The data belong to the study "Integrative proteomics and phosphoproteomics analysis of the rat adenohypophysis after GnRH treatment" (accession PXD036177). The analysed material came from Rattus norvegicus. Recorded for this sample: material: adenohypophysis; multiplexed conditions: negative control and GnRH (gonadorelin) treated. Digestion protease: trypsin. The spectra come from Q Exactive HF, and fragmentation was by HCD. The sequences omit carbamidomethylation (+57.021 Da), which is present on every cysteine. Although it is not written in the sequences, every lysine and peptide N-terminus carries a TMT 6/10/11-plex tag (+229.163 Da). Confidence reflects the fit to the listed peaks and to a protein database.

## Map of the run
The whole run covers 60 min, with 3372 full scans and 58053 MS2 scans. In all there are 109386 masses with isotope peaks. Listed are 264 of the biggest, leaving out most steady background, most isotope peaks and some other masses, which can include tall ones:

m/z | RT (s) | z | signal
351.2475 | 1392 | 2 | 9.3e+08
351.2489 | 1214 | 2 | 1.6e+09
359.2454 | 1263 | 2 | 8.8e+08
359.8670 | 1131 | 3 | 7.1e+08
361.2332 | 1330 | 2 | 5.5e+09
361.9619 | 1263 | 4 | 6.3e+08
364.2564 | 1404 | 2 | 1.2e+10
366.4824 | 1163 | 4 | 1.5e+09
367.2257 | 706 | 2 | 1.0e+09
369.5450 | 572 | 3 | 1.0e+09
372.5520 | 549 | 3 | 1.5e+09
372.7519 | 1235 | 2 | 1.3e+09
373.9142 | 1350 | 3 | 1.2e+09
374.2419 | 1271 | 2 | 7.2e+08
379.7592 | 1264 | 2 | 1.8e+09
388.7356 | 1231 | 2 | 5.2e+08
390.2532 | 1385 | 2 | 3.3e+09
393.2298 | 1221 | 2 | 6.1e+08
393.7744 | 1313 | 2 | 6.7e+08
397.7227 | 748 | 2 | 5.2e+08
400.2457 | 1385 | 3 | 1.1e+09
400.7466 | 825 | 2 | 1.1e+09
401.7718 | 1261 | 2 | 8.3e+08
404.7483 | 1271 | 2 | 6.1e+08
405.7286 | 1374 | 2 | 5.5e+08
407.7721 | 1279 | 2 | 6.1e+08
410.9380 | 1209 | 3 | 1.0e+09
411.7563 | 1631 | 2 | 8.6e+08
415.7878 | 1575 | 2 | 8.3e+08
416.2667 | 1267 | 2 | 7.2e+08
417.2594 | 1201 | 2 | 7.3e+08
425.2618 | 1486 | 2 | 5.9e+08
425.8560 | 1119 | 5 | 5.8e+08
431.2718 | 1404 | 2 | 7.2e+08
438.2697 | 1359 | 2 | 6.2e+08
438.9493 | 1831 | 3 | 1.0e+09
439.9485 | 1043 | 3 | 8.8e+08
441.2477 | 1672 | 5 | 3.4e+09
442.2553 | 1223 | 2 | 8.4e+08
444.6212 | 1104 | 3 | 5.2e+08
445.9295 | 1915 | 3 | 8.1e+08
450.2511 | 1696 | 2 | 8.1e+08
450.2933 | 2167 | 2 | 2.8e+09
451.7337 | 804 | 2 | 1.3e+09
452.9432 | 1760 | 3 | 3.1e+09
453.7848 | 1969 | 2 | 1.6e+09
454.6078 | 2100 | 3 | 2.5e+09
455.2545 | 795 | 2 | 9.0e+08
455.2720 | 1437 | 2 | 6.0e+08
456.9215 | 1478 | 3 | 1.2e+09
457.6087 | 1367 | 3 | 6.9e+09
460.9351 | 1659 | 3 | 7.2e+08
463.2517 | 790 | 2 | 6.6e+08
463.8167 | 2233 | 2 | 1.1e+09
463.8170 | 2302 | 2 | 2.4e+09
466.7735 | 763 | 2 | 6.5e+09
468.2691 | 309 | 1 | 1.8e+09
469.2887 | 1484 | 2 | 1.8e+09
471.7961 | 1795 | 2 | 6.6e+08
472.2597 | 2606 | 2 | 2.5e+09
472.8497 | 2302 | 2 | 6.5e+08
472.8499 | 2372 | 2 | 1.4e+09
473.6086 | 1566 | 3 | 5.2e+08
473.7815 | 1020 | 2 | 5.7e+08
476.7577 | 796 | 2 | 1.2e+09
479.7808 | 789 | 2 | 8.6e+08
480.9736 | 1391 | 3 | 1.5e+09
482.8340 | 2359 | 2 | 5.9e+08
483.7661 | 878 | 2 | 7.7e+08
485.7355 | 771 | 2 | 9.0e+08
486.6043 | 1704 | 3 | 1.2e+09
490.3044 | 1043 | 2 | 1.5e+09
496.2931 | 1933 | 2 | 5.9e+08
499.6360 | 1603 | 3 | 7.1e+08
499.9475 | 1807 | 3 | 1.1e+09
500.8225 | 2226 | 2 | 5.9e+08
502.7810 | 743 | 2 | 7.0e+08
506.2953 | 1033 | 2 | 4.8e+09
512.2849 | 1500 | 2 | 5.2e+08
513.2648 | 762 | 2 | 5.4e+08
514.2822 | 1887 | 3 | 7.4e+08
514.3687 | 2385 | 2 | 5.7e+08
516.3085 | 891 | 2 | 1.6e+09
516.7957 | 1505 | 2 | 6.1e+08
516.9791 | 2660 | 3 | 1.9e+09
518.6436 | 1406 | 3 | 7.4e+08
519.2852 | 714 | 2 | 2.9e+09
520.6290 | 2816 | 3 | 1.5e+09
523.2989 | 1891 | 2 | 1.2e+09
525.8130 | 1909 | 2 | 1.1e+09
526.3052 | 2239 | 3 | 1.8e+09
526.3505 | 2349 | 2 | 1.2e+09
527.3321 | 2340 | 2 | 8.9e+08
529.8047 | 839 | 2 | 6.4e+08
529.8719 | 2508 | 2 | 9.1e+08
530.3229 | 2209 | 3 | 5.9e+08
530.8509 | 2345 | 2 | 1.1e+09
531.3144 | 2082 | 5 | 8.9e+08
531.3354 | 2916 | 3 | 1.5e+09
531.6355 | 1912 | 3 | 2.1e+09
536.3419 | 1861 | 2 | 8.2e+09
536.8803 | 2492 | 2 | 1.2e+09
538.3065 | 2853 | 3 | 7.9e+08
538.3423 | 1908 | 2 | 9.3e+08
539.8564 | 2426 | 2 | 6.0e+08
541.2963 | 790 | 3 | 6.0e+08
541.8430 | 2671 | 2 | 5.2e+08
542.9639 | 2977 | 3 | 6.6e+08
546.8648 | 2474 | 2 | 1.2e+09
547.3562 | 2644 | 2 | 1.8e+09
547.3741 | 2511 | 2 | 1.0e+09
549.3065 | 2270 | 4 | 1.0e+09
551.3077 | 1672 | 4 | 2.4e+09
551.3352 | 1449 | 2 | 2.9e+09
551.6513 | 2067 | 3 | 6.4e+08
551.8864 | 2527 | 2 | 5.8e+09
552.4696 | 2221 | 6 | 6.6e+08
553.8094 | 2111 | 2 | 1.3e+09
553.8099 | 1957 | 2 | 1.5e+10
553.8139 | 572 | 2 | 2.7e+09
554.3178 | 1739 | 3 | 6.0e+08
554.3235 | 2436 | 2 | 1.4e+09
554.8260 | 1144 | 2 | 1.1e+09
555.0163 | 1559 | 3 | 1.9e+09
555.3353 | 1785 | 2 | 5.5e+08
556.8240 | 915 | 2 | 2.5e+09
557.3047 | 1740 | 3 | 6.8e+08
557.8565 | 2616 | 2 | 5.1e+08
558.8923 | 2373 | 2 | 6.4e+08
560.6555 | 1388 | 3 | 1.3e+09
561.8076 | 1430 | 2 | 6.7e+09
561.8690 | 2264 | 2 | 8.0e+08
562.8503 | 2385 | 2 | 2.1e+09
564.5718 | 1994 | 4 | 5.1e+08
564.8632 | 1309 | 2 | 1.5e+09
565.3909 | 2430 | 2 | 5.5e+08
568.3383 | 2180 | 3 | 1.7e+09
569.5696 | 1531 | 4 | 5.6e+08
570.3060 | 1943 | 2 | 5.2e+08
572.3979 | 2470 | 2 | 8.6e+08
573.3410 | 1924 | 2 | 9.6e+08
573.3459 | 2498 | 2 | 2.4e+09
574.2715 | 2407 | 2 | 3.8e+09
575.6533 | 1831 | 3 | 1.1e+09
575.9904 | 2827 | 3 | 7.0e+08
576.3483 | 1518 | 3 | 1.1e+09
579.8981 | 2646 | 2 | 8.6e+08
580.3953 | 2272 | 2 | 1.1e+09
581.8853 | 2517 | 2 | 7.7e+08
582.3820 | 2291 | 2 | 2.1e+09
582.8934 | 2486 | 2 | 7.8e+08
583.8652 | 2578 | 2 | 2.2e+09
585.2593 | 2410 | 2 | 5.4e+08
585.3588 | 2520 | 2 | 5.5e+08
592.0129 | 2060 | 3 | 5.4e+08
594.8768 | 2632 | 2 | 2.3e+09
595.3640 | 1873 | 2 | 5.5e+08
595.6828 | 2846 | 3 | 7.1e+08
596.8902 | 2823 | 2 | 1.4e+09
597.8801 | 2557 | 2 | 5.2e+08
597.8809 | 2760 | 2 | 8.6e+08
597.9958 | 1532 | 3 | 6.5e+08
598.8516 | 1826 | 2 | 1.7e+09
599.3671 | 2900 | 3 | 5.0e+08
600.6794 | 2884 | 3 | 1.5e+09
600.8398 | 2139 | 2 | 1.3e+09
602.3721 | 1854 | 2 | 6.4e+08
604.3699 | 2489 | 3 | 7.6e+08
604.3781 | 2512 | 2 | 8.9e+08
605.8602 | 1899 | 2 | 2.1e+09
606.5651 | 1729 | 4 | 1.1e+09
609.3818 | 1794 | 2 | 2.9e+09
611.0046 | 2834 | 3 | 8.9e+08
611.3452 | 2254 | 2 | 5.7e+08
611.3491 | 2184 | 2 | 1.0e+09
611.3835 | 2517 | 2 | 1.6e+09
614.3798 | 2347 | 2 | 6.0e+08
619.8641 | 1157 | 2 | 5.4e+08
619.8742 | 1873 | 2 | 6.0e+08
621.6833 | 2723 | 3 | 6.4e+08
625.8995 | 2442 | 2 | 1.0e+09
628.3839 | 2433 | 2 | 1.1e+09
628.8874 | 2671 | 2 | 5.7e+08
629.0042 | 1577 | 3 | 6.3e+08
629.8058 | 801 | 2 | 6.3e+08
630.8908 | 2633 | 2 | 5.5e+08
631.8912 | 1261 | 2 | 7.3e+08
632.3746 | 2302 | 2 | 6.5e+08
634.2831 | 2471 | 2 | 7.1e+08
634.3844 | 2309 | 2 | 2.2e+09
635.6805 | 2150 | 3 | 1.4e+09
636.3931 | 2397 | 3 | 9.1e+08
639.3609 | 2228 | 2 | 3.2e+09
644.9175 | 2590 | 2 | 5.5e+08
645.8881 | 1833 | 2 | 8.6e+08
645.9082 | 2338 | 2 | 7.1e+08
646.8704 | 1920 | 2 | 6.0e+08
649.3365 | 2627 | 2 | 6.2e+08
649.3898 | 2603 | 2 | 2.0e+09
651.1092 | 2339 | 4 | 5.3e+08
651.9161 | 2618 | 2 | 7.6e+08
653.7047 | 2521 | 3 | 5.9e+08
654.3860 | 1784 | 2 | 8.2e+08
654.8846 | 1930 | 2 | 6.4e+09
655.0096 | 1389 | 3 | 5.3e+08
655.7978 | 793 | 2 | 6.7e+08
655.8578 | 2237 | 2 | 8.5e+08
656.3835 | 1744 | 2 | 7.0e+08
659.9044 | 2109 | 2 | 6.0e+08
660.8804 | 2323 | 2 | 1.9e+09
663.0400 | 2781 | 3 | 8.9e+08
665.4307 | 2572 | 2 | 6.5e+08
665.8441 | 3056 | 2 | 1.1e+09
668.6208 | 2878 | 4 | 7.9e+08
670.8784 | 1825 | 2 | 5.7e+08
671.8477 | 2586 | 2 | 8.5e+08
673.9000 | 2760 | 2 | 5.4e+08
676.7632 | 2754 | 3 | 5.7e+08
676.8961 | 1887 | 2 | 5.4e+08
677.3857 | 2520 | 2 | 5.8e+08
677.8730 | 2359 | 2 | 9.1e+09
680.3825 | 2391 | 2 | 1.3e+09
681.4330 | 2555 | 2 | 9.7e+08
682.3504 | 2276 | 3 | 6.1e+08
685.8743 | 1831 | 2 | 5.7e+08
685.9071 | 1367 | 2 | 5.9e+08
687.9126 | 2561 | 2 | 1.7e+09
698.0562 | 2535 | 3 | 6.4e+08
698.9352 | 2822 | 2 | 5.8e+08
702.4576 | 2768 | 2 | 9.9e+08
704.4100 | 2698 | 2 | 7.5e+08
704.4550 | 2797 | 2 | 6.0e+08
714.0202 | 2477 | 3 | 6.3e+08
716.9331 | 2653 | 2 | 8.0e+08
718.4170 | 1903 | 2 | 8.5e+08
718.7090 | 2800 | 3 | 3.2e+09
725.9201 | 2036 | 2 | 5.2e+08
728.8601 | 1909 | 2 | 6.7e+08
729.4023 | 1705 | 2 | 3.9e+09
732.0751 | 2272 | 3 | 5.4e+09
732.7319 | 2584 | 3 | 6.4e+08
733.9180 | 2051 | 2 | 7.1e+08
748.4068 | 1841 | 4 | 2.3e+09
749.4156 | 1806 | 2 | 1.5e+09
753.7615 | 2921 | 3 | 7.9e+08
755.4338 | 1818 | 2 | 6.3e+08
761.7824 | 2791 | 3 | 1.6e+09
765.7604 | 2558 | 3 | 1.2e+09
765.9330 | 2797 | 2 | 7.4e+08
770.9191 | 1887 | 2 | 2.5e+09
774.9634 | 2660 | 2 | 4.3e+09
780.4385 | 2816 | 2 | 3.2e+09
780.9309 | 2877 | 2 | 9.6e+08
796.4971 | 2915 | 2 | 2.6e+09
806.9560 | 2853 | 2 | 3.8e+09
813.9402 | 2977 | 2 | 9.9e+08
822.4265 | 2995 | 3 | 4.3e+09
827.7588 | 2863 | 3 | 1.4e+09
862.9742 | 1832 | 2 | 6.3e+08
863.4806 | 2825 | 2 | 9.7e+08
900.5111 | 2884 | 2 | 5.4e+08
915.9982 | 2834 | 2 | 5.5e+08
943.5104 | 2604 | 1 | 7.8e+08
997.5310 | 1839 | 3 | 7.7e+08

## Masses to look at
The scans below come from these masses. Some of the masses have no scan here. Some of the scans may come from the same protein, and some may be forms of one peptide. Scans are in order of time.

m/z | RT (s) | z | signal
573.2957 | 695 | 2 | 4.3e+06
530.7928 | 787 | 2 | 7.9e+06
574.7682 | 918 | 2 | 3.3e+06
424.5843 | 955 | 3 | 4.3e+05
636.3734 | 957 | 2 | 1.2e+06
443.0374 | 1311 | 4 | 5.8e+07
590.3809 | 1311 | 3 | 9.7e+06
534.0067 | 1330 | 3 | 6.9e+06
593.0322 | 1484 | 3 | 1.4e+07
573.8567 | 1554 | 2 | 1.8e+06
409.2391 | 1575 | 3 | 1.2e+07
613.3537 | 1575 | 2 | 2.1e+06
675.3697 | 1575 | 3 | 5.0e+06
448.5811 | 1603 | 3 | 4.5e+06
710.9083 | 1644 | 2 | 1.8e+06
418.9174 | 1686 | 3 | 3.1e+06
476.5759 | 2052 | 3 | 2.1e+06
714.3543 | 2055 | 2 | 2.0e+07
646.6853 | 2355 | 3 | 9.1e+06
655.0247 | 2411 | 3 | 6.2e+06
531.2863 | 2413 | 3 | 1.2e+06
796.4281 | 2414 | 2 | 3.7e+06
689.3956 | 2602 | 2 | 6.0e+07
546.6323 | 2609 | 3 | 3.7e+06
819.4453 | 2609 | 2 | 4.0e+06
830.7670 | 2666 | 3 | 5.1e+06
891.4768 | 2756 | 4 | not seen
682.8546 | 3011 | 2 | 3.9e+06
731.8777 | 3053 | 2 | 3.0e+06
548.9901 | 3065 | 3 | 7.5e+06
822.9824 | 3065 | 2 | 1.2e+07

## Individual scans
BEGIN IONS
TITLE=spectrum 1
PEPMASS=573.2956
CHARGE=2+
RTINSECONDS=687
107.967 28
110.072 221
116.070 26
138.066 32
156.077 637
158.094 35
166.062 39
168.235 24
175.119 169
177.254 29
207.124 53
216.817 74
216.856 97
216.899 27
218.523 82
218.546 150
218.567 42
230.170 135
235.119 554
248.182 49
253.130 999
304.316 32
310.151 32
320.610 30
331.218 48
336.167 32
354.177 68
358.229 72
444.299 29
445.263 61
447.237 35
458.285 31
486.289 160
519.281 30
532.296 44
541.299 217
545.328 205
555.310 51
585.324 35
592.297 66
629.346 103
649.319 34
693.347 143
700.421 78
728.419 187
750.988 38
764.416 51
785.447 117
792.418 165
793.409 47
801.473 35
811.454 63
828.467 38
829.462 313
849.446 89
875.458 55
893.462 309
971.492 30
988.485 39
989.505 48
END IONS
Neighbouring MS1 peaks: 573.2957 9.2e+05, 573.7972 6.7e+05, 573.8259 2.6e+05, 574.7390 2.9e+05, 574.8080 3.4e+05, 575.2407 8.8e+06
Likeliest peptide: TGGM[Oxidation]TVTPH, probability 0.99
Protein: Presequence protease, mitochondrial (Pitrm1, A0A0G2K6D5)
Marked peaks:
110.072  immonium H
138.066  y1-H2O
156.077  y1
230.170  cleaved tag
235.119  y2-H2O
253.130  y2
331.218  b1
336.167  y3-H2O
354.177  y3
445.263  b3
541.299  precursor-CH4SO++
592.297  b4
629.346  b5-CH4SO
693.347  b5
728.419  b6-CH4SO
764.416  a6
792.418  b6
829.462  b7-CH4SO
875.458  b7-H2O
893.462  b7

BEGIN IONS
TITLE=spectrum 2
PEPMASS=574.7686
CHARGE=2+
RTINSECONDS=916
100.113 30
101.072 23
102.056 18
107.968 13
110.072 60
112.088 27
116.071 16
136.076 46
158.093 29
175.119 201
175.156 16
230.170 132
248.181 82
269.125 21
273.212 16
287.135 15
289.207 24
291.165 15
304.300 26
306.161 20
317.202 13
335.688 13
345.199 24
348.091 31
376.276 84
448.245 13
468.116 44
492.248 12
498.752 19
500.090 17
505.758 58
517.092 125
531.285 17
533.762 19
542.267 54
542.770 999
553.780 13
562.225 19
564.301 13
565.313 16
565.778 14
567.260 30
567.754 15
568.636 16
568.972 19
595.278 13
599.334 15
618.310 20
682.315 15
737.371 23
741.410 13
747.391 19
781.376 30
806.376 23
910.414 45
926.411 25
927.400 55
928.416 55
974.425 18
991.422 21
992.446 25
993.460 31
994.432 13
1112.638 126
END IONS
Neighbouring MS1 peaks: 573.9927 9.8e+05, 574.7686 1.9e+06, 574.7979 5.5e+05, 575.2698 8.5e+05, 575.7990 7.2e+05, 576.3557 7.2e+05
Likeliest peptide: SMM[Oxidation]SYER, probability 0.85 or anything else, probability 0.15
Protein: Protein SON (Son, F1MAQ7)
Marked peaks:
102.056  immonium E
112.088  immonium R-NH3
136.076  immonium Y
158.093  y1-NH3
175.119  y1
230.170  cleaved tag
287.135  y2-NH3
289.207  a1
317.202  b1
448.245  b2
531.285  b3-CH4SO
542.770  precursor-CH4SO++
595.278  b3
618.310  b4-CH4SO
682.315  b4
781.376  b5-CH4SO
974.425  b6

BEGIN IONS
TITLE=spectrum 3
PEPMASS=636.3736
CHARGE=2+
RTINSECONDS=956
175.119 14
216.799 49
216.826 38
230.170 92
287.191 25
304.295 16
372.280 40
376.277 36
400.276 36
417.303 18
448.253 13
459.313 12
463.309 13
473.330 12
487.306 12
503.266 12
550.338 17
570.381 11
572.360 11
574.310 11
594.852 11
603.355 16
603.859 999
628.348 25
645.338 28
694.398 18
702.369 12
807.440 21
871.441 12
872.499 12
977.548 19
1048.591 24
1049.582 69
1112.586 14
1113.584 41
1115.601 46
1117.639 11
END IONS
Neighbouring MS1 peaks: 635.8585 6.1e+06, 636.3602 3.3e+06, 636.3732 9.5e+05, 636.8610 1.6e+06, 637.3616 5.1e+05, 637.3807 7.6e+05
Likeliest peptide: GSEAAGPPK, probability 0.90
Protein: Surfeit 6 (Surf6, Q5BJZ4)
Marked peaks:
230.170  cleaved tag
287.191  b1
376.277  y1
473.330  y2
503.266  b3
570.381  y3
574.310  b4
645.338  b5
702.369  b6

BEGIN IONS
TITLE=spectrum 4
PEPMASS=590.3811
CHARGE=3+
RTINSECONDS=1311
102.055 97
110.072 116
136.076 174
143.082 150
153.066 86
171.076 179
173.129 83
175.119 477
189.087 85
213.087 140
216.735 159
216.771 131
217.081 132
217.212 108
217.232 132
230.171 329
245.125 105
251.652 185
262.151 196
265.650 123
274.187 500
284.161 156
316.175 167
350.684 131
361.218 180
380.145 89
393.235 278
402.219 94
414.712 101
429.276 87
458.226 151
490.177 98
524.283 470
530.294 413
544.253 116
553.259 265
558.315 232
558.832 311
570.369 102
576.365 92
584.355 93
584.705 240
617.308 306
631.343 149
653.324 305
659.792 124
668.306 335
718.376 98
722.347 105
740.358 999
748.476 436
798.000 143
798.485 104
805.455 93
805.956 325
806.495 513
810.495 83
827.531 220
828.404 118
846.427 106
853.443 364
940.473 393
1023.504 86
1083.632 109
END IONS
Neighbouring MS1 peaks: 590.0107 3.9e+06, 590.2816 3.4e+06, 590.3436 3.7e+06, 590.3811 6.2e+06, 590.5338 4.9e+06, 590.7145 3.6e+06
Likeliest peptide: KVPEKPEVR, probability 0.99
Protein: Spliceosome associated factor 3, U4/U6 recycling protein (Sart3, D3ZAS8)
Marked peaks:
102.055  immonium E
175.119  y1
230.171  cleaved tag
274.187  y2
429.276  y5++
584.705  precursor-NH3+++
748.476  b7++
798.000  b8++
1083.632  y7

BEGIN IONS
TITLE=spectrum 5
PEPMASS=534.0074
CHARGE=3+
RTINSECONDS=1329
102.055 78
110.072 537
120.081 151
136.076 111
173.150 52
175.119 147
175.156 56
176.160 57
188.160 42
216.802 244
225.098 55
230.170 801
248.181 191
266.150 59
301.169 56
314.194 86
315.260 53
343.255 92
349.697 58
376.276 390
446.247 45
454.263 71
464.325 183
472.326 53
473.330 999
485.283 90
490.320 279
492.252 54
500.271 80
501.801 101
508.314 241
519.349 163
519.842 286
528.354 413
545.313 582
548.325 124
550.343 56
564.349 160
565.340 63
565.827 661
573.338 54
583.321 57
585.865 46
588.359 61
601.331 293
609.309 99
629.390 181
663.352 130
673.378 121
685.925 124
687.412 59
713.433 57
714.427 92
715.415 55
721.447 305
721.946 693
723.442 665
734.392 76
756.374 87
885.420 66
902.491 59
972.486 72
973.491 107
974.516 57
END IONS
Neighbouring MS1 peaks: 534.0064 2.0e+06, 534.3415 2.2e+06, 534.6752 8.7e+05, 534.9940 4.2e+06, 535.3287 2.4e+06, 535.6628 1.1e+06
Likeliest peptide: LSDQPKPK, probability 0.99
Protein: FERM, ARHGEF and pleckstrin domain-containing protein 2 (Farp2, D3ZFK8)
Marked peaks:
230.170  cleaved tag
315.260  a1
343.255  b1
376.276  y1
464.325  y4++
473.330  y2
519.842  y5-NH3++
528.354  y5++
545.313  b3
564.349  b6++
585.865  y6++
629.390  y7++
673.378  b4

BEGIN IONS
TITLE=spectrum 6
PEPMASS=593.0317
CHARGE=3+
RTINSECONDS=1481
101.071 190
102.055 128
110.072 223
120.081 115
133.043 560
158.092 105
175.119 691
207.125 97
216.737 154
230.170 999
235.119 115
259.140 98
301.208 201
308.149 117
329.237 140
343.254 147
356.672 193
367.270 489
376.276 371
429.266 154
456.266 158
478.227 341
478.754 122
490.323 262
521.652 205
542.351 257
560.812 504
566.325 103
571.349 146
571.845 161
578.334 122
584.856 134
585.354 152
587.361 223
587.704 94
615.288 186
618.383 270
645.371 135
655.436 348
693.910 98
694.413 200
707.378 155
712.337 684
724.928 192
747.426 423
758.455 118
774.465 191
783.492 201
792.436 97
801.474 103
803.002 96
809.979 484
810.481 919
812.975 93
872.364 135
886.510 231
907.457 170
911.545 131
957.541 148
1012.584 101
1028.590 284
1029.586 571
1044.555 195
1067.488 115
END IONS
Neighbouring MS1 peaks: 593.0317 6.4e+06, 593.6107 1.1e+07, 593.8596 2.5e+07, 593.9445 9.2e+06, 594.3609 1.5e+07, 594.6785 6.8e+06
Likeliest peptide: VNSLSQADKK, probability 0.55 or anything else, probability 0.45
Protein: Presequence protease, mitochondrial (Pitrm1, A0A0G2K6D5), if the peptide is right
Marked peaks:
101.071  immonium Q
230.170  cleaved tag
329.237  b1
367.270  y2++
376.276  y1
587.361  precursor-NH3+++
724.928  y9++
1044.555  b8
Probably mixed in: LFQECCPHSTDR (3+), giving y1 175.119, y4 478.227, b2 490.323, y5 615.288, b3 618.383, y6 712.337, b4 747.426, y7 872.364, b5 907.457, b6 1067.488

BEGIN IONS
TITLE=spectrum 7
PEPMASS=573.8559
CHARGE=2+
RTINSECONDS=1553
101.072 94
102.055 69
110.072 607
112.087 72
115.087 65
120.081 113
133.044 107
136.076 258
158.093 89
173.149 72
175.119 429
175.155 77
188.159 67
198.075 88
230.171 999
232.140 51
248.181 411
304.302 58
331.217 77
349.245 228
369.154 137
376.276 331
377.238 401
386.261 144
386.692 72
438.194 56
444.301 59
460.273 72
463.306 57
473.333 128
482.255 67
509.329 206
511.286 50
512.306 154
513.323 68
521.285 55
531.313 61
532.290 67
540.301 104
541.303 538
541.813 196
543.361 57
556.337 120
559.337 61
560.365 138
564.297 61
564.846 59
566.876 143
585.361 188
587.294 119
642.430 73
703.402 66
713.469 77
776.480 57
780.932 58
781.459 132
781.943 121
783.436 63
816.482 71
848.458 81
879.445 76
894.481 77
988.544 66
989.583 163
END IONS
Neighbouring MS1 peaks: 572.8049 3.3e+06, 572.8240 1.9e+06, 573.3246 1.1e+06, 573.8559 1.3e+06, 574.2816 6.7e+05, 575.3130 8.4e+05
Likeliest peptide: TIVVAASTR, probability 0.80 or anything else, probability 0.20
Protein: FERM, ARHGEF and pleckstrin domain-containing protein 2 (Farp2, D3ZFK8), if the peptide is right
Marked peaks:
112.087  immonium R-NH3
158.093  y1-NH3
175.119  y1
331.217  b1
444.301  b2
543.361  b3
564.846  precursor-H2O++
642.430  b4
703.402  y7
713.469  b5
816.482  y8

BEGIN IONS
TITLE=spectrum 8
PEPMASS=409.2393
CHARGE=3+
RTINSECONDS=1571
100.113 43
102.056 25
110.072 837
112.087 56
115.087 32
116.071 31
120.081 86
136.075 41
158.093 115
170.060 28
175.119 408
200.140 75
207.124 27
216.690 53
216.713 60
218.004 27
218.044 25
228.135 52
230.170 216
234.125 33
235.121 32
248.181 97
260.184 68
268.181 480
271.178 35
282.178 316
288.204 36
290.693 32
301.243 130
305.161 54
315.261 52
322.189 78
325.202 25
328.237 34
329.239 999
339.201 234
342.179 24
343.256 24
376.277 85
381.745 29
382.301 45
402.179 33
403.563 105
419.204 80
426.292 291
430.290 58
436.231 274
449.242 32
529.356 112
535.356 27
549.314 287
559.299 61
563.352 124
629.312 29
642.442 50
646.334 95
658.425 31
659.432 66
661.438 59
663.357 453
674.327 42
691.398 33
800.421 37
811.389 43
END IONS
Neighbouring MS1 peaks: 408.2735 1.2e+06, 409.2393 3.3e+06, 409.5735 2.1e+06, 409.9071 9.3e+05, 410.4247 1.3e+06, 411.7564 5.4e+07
Likeliest peptide: VPHNINFR, probability 0.99
Protein: Cleavage and polyadenylation specific factor 1 (Cpsf1, A0A0G2JYV2)
Marked peaks:
110.072  immonium H
112.087  immonium R-NH3
120.081  immonium F
158.093  y1-NH3
175.119  y1
200.140  int NI-CO
207.124  int PH-CO
228.135  int NI
230.170  cleaved tag
235.121  int PH
282.178  b3++
301.243  a1
305.161  y2-NH3
322.189  y2
329.239  b1
339.201  b4++
342.179  int NIN
403.563  precursor-NH3+++
419.204  y3-NH3
426.292  b2
436.231  y3
449.242  y7++
535.356  a3
549.314  y4
563.352  b3
646.334  y5-NH3
663.357  y5
800.421  y6

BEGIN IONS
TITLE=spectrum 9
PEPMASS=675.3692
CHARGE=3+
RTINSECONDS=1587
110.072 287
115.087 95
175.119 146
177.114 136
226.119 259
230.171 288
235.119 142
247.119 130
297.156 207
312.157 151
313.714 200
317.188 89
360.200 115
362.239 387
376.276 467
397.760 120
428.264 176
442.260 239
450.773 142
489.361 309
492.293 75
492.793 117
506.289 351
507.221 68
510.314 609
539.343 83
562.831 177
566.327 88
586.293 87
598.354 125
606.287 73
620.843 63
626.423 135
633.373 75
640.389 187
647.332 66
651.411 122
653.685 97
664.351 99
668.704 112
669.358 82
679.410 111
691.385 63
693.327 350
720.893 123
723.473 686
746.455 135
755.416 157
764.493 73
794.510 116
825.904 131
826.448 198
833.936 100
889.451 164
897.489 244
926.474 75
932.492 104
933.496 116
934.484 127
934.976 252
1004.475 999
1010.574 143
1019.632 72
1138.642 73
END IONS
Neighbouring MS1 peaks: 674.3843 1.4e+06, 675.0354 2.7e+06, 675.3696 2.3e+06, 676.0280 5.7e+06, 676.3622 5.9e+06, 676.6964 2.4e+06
Likeliest peptide: DSSSSPVDPQAPHIK as its M+1 isotope, probability 0.99
Protein: FERM, ARHGEF and pleckstrin domain-containing protein 2 (Farp2, D3ZFK8)
Marked peaks:
110.072  immonium H
226.119  int PQ
230.171  cleaved tag
235.119  int PH
297.156  int PQA
312.157  int PVD
313.714  y3++
362.239  y4++
376.276  y1
397.760  y5++
489.361  y2
510.314  y7++
626.423  y3
669.358  precursor-NH3+++
693.327  b5
723.473  y4
794.510  y5
889.451  b7
1004.475  b8
1019.632  y7

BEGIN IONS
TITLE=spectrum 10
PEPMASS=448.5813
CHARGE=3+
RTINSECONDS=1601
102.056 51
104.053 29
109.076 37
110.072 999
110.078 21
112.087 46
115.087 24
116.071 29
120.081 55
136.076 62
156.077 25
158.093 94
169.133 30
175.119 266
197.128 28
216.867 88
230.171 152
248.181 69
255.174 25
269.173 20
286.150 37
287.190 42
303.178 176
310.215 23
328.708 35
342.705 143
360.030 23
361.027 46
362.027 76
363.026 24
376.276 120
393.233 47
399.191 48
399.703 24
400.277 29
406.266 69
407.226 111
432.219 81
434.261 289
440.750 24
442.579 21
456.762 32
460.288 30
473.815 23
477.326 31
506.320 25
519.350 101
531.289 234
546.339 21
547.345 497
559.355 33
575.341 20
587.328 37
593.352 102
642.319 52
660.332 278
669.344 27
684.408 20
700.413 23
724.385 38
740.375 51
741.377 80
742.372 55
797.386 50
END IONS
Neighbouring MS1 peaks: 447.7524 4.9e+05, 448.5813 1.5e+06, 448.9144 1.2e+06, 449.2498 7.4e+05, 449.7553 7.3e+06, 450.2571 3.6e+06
Likeliest peptide: GFLHEVEQR, probability 0.99
Protein: FERM, ARHGEF and pleckstrin domain-containing protein 2 (Farp2, D3ZFK8)
Marked peaks:
102.056  immonium E
110.072  immonium H
112.087  immonium R-NH3
120.081  immonium F
158.093  y1-NH3
175.119  y1
230.171  cleaved tag
286.150  y2-NH3
287.190  b1
303.178  y2
342.705  b4++
406.266  a2
407.226  b5++
432.219  y3
434.261  b2
442.579  precursor-H2O+++
456.762  b6++
519.350  a3
531.289  y4
547.345  b3
642.319  y5-H2O
660.332  y5
684.408  b4
797.386  y6

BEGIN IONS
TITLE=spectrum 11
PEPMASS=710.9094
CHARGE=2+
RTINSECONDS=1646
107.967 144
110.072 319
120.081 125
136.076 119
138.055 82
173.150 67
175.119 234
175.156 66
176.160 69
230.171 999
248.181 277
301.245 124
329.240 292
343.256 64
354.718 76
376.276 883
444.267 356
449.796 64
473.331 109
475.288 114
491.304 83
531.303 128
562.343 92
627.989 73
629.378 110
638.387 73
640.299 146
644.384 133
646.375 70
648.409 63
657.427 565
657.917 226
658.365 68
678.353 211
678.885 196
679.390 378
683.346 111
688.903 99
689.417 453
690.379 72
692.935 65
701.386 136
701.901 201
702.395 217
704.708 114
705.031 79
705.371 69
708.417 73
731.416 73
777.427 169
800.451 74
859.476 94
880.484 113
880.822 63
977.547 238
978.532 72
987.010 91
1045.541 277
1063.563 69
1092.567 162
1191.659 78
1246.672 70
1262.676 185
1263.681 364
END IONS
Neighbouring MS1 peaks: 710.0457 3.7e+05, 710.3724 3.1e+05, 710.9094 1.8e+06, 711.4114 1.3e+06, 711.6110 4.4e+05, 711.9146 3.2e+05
Likeliest peptide: VN[Deamidated]SLSQADK, probability 0.99
Protein: Presequence protease, mitochondrial (Pitrm1, A0A0G2K6D5)
Marked peaks:
230.171  cleaved tag
301.245  a1
329.240  b1
376.276  y1
444.267  b2
491.304  y2
531.303  b3
562.343  y3
644.384  b4
701.901  precursor-H2O++
702.395  precursor-NH3++
731.416  b5
777.427  y5
859.476  b6
977.547  y7
1045.541  b8
1092.567  y8

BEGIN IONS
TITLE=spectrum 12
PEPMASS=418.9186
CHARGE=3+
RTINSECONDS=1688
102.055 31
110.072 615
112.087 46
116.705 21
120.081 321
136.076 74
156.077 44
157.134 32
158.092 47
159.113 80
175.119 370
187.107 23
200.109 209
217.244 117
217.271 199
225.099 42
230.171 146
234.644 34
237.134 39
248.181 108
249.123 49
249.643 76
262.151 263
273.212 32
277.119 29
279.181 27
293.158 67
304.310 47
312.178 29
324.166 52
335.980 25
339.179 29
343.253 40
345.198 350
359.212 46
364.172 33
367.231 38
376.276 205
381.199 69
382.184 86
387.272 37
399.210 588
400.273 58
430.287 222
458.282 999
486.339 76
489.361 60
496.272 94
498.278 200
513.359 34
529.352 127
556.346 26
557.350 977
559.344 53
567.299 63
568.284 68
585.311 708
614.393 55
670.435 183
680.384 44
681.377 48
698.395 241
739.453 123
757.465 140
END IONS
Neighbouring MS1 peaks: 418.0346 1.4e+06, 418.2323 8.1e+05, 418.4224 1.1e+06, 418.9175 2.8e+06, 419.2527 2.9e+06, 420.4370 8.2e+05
Likeliest peptide: DLVLSVHSR, probability 0.99
Protein: Spliceosome associated factor 3, U4/U6 recycling protein (Sart3, D3ZAS8)
Marked peaks:
110.072  immonium H
112.087  immonium R-NH3
158.092  y1-NH3
159.113  int SV-CO
175.119  y1
187.107  int SV
200.109  y3++
225.099  int HS
230.171  cleaved tag
237.134  int VH
249.643  y4++
262.151  y2
293.158  y5++
324.166  int SVH
345.198  b1
381.199  y3-H2O
382.184  y3-NH3
399.210  y3
430.287  a2
458.282  b2
498.278  y4
529.352  a3
557.350  b3
567.299  y5-H2O
568.284  y5-NH3
585.311  y5
670.435  b4
680.384  y6-H2O
698.395  y6
739.453  b5-H2O
757.465  b5

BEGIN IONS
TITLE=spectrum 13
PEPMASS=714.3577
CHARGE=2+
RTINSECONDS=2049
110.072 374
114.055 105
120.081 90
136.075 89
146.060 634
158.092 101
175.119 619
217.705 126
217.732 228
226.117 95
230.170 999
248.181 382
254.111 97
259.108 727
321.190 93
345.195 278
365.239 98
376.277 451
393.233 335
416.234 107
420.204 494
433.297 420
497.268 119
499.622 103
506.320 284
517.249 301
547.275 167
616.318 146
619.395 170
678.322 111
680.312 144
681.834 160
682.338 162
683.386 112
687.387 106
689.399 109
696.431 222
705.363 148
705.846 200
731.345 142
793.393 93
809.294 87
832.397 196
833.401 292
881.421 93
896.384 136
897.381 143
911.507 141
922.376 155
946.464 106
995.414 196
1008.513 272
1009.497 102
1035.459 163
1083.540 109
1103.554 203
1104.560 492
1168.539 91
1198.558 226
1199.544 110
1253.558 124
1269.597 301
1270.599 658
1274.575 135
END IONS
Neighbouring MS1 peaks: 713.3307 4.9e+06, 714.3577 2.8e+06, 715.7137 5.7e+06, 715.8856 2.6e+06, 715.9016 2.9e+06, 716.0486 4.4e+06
Likeliest peptide: YLLNCDNMR, probability 0.90
Protein: Presequence protease, mitochondrial (Pitrm1, A0A0G2K6D5)
Marked peaks:
136.075  immonium Y
158.092  y1-NH3
175.119  y1
230.170  cleaved tag
365.239  a1
393.233  b1
420.204  y3
506.320  b2
619.395  b3
705.846  precursor-NH3++
809.294  y6
922.376  y7
1008.513  b6
1035.459  y8

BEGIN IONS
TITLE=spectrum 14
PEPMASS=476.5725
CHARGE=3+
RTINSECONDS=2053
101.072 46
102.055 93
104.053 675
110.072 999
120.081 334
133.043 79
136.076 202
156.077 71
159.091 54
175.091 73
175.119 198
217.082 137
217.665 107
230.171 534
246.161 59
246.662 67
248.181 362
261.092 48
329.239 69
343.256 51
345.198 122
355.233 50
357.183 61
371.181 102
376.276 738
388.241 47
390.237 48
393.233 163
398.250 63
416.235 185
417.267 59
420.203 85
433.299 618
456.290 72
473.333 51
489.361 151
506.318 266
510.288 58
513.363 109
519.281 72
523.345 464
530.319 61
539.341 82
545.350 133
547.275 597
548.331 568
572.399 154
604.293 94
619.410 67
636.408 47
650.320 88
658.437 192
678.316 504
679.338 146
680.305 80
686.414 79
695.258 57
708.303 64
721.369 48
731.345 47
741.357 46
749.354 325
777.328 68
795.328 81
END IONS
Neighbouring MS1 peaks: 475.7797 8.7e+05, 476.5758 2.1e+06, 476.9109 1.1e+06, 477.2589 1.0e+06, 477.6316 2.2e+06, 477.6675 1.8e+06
The same neutral mass as scan 13, at another charge and at about the same time. Shared peaks include scan 13's b1, b2, y1 and y3.
Likeliest peptide: YLLNCDNMR, probability 0.90
Protein: Presequence protease, mitochondrial (Pitrm1, A0A0G2K6D5)
Marked peaks:
104.053  immonium M
133.043  immonium C(cam)
136.076  immonium Y
175.119  y1
230.171  cleaved tag
393.233  b1
420.203  y3
506.318  b2
695.258  y5

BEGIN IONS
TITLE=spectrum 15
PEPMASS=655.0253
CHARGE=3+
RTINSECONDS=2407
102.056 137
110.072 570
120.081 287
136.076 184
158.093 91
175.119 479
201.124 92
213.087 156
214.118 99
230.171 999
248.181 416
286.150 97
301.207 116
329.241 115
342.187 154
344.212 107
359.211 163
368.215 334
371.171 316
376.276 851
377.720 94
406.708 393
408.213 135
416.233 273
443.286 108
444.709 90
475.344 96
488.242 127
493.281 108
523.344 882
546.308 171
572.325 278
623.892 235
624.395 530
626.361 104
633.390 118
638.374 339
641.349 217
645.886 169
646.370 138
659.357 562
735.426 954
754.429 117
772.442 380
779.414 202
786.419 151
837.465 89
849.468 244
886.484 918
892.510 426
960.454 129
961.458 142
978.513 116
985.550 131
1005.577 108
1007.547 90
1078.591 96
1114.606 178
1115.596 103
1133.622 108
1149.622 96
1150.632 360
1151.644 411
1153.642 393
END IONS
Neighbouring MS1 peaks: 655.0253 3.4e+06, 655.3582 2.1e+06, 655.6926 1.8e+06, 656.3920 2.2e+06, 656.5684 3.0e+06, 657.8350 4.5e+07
Likeliest peptide: NVESINVENPDFK, probability 0.99
Protein: NAD-dependent protein deacetylase sirtuin-1 (Sirt1, A0A0G2JZ79)
Marked peaks:
102.056  immonium E
120.081  immonium F
201.124  int SI
213.087  int PD
214.118  int NV
230.171  cleaved tag
344.212  b1
359.211  y4-H2O++
368.215  y4++
376.276  y1
416.233  y5-H2O++
443.286  b2
523.344  y2
572.325  b3
638.374  y3
641.349  b4-H2O
659.357  b4
735.426  y4
754.429  b5-H2O
772.442  b5
849.468  y5
886.484  b6
978.513  y6
985.550  b7
1114.606  b8

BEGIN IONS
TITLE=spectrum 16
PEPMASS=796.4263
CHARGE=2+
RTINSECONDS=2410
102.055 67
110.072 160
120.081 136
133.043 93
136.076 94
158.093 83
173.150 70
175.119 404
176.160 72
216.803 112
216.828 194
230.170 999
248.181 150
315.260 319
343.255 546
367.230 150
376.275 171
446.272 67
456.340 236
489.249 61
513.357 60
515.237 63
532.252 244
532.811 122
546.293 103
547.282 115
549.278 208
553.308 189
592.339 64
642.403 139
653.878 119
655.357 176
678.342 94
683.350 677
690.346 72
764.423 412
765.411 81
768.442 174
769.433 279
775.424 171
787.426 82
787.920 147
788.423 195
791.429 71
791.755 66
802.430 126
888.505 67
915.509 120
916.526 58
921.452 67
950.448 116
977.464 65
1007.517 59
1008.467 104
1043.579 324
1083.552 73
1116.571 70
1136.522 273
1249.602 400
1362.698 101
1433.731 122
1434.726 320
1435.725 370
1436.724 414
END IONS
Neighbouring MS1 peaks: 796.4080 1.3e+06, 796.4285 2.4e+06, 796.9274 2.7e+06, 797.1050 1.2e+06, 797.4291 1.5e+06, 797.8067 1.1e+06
Likeliest peptide: ILGECLQPGGYR, probability 0.99
Protein: Squalene monooxygenase (Sqle, P52020)
Marked peaks:
102.055  immonium E
133.043  immonium C(cam)
136.076  immonium Y
158.093  y1-NH3
175.119  y1
230.170  cleaved tag
315.260  a1
343.255  b1
456.340  b2
513.357  b3
532.252  y5-NH3
549.278  y5
642.403  b4
787.426  precursor-H2O++
787.920  precursor-NH3++
788.423  precursor-NH3++ isotope
802.430  b5
915.509  b6
950.448  y8
1043.579  b7
1136.522  y10
1249.602  y11

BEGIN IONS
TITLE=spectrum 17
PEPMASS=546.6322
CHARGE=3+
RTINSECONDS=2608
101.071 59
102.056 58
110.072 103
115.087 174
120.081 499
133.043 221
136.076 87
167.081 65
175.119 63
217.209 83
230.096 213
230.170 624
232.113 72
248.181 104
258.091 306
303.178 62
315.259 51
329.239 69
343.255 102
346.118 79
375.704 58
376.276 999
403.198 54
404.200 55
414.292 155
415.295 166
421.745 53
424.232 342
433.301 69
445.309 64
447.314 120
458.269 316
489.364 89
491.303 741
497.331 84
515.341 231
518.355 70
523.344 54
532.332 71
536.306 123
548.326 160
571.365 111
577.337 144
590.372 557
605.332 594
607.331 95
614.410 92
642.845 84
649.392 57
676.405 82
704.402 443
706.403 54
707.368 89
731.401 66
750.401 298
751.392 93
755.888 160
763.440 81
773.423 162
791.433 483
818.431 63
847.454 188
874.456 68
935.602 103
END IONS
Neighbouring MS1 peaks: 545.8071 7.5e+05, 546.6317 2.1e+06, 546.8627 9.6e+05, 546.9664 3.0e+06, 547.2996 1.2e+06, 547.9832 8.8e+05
Likeliest peptide: PMFVSPCVDK, probability 0.99
Protein: Spliceosome associated factor 3, U4/U6 recycling protein (Sart3, D3ZAS8)
Marked peaks:
120.081  immonium F
133.043  immonium C(cam)
230.096  int PC-CO
230.170  cleaved tag
258.091  int PC
375.704  y4++
376.276  y1
424.232  y5++
458.269  b2
491.303  y2
577.337  a3
590.372  y3
605.332  b3
676.405  a4
704.402  b4
750.401  y4
763.440  a5
773.423  b5-H2O
791.433  b5
847.454  y5

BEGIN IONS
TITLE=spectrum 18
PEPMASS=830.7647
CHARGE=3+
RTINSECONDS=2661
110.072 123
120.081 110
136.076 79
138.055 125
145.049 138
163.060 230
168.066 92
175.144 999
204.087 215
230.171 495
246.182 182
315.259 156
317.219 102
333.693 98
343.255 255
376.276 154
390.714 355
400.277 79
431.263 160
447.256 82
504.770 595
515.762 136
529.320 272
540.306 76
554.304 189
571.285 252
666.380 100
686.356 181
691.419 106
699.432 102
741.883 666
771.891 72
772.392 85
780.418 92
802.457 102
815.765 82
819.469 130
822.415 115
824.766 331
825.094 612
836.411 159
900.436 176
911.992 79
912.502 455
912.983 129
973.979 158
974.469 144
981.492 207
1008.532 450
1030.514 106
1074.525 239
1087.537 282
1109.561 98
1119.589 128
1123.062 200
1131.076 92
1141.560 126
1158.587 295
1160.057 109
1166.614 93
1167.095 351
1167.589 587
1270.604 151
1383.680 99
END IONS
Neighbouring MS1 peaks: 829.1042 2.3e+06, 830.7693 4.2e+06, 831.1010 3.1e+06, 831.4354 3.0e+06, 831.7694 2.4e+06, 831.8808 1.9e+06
Likeliest peptide: none found

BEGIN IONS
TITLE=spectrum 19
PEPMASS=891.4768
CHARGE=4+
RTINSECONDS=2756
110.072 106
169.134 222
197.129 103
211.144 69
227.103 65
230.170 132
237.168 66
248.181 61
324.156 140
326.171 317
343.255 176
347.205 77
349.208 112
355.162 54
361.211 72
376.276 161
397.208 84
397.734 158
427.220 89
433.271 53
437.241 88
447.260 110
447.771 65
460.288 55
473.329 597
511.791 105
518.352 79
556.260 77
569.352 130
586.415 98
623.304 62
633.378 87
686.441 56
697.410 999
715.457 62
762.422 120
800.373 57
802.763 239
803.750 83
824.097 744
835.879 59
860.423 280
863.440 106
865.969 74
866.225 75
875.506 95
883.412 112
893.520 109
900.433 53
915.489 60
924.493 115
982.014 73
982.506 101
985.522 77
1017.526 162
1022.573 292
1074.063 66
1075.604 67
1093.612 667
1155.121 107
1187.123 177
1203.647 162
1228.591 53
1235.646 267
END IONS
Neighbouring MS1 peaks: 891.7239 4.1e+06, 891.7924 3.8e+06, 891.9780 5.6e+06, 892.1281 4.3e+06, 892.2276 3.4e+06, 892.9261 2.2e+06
Likeliest peptide: LPEQPVEAPPEIADSSM[Oxidation]TRPQESLELPK, probability 0.99
Protein: Protein SON (Son, F1MAQ7)
Marked peaks:
169.134  int PV-CO
197.129  int PV
211.144  int LP
227.103  int PE
230.170  cleaved tag
237.168  y2++
324.156  int PPE
326.171  int PVE
343.255  b1
355.162  int PEQ
376.276  y1
397.208  int PVEA
437.241  int PPEI
473.329  y2
569.352  b3
586.415  y3
623.304  int PPEIAD
697.410  b4
715.457  y4
824.097  y20+++
915.489  y14-H2O++
924.493  y14++
982.014  y15++
985.522  y16-CH4SO++
1017.526  y16++
1022.573  b7
1074.063  y17++
1075.604  b8-H2O
1093.612  b8
1155.121  y19-CH4SO++
1187.123  y19++
1203.647  y20-CH4SO++
1235.646  y20++

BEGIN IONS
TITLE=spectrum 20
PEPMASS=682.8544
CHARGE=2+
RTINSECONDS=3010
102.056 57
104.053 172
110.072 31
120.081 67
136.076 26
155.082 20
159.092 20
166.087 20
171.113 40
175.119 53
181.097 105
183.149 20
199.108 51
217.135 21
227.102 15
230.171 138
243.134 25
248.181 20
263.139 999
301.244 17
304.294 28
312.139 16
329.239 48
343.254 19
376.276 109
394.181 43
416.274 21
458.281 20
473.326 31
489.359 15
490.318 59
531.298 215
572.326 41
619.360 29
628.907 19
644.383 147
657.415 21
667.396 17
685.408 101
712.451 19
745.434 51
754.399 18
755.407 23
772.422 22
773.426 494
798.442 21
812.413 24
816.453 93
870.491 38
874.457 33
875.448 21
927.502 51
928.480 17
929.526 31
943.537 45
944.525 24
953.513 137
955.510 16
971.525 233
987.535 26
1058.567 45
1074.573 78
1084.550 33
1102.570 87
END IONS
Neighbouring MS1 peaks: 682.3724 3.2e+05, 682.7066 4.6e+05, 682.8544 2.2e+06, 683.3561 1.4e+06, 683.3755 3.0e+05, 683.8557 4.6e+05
Likeliest peptide: VSDIEPTMPF, probability 0.99
Protein: Presequence protease, mitochondrial (Pitrm1, A0A0G2K6D5)
Marked peaks:
102.056  immonium E
104.053  immonium M
120.081  immonium F
166.087  y1
171.113  int PT-CO
181.097  int PT-H2O
199.108  int PT
227.102  int EP
230.171  cleaved tag
243.134  int IE
263.139  y2
301.244  a1
329.239  b1
394.181  y3
416.274  b2
531.298  b3
644.383  b4
745.434  a5
773.426  b5
943.537  a7
953.513  b7-H2O
971.525  b7
1074.573  a8
1084.550  b8-H2O
1102.570  b8

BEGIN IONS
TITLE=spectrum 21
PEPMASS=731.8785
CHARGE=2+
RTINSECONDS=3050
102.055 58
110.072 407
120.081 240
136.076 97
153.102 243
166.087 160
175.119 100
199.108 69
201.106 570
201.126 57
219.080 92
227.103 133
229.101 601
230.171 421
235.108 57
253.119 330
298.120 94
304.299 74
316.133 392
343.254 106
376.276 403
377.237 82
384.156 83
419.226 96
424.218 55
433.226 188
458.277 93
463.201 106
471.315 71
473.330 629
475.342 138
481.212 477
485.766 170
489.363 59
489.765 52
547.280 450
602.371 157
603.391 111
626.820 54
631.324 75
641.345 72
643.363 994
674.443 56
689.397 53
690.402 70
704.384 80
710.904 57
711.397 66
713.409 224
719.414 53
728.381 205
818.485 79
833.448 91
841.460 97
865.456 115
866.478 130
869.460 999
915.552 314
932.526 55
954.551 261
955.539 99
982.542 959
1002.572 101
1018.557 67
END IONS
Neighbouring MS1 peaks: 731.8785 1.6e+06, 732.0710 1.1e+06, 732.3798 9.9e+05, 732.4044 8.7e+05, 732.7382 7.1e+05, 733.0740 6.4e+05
Likeliest peptide: LQGDPELPMSF, probability 0.99
Protein: tRNA-splicing endonuclease subunit SEN15 (Tsen15, A6ICT4)
Marked peaks:
102.055  immonium E
120.081  immonium F
166.087  y1
230.171  cleaved tag
235.108  y2-H2O
253.119  y2
298.120  int PMS-H2O
316.133  int PMS
343.254  b1
384.156  y3
463.201  y4-H2O
471.315  b2
481.212  y4
643.363  b4
841.460  a6
869.460  b6
954.551  a7
982.542  b7

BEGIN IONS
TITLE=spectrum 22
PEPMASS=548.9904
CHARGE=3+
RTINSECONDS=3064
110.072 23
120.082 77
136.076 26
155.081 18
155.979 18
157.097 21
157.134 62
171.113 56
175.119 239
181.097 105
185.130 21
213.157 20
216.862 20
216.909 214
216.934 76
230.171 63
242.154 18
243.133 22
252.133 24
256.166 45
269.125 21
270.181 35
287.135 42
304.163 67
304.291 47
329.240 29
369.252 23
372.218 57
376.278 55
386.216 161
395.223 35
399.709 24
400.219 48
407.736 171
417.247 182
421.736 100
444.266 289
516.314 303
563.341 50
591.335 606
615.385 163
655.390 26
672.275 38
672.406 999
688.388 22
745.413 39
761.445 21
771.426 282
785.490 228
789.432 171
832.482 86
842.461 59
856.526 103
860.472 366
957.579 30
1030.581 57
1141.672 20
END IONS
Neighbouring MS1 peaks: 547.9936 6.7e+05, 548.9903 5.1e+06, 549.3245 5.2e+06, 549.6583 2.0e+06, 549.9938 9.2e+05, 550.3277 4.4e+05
Likeliest peptide: VDFPTAIGVVLER, probability 0.99
Protein: Actin-like protein 6A (Actl6a, Q4KM87)
Marked peaks:
120.082  immonium F
157.097  int GV
157.134  int AI-CO
171.113  int IG
175.119  y1
185.130  int AI
230.171  cleaved tag
243.133  int LE
256.166  int GVV
270.181  int IGV
287.135  y2-NH3
304.163  y2
329.240  b1
369.252  int IGVV
400.219  y3-NH3
417.247  y3
444.266  b2
516.314  y4
563.341  a3
591.335  b3
615.385  y5
672.406  y6
688.388  b4
761.445  a5
771.426  b5-H2O
785.490  y7
789.432  b5
832.482  a6
842.461  b6-H2O
856.526  y8
860.472  b6
957.579  y9
1030.581  b8

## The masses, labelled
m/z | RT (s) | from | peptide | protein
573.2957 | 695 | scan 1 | TGGM[Oxidation]TVTPH | Pitrm1
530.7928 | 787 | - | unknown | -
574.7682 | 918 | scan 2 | SMM[Oxidation]SYER | Son
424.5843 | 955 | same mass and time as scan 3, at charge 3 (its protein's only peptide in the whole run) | GSEAAGPPK | Surf6 (rests on one peptide)
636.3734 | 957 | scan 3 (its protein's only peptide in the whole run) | GSEAAGPPK | Surf6 (rests on one peptide)
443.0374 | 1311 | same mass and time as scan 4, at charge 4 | KVPEKPEVR | Sart3
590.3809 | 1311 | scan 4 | KVPEKPEVR | Sart3
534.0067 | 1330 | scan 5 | LSDQPKPK | Farp2
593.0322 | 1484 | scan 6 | VNSLSQADKK (uncertain) | Pitrm1, if the peptide is right
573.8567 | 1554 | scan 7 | TIVVAASTR (uncertain) | Farp2, if the peptide is right
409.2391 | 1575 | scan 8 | VPHNINFR | Cpsf1
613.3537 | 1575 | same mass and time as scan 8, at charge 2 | VPHNINFR | Cpsf1
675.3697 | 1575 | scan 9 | DSSSSPVDPQAPHIK as its M+1 isotope | Farp2
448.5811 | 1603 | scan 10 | GFLHEVEQR | Farp2
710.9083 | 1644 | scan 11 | VN[Deamidated]SLSQADK | Pitrm1
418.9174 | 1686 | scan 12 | DLVLSVHSR | Sart3
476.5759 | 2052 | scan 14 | YLLNCDNMR | Pitrm1
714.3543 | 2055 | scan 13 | YLLNCDNMR | Pitrm1
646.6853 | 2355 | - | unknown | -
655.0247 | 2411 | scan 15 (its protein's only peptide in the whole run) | NVESINVENPDFK | Sirt1 (rests on one peptide)
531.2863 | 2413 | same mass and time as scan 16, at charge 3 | ILGECLQPGGYR | Sqle
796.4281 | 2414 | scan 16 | ILGECLQPGGYR | Sqle
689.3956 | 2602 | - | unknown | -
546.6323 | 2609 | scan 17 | PMFVSPCVDK | Sart3
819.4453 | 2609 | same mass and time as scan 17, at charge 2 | PMFVSPCVDK | Sart3
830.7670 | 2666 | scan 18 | unknown | -
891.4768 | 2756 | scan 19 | LPEQPVEAPPEIADSSM[Oxidation]TRPQESLELPK | Son
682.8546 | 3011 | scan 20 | VSDIEPTMPF | Pitrm1
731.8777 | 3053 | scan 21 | LQGDPELPMSF | Tsen15
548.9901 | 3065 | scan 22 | VDFPTAIGVVLER | Actl6a
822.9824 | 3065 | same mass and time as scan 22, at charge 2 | VDFPTAIGVVLER | Actl6a

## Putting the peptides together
- Scans 1, 11, 13, 14 and 20: 4 peptides of Presequence protease, mitochondrial (Pitrm1, A0A0G2K6D5). These scans cover residues 525-533, 561-570, 642-650 and 770-778 of its 1035 residues. Scan 6 may belong here too.
- Scans 2 and 19: 2 peptides of Protein SON (Son, F1MAQ7). These scans cover residues 336-363 and 1014-1020 of its 2446 residues.
- Scans 4, 12 and 17: 3 peptides of Spliceosome associated factor 3, U4/U6 recycling protein (Sart3, D3ZAS8). These scans cover residues 379-387, 790-799 and 898-906 of its 978 residues.
- Scans 5, 9 and 10: 3 peptides of FERM, ARHGEF and pleckstrin domain-containing protein 2 (Farp2, D3ZFK8). These scans cover residues 322-329, 424-438 and 594-602 of its 1060 residues. Scan 7 may belong here too.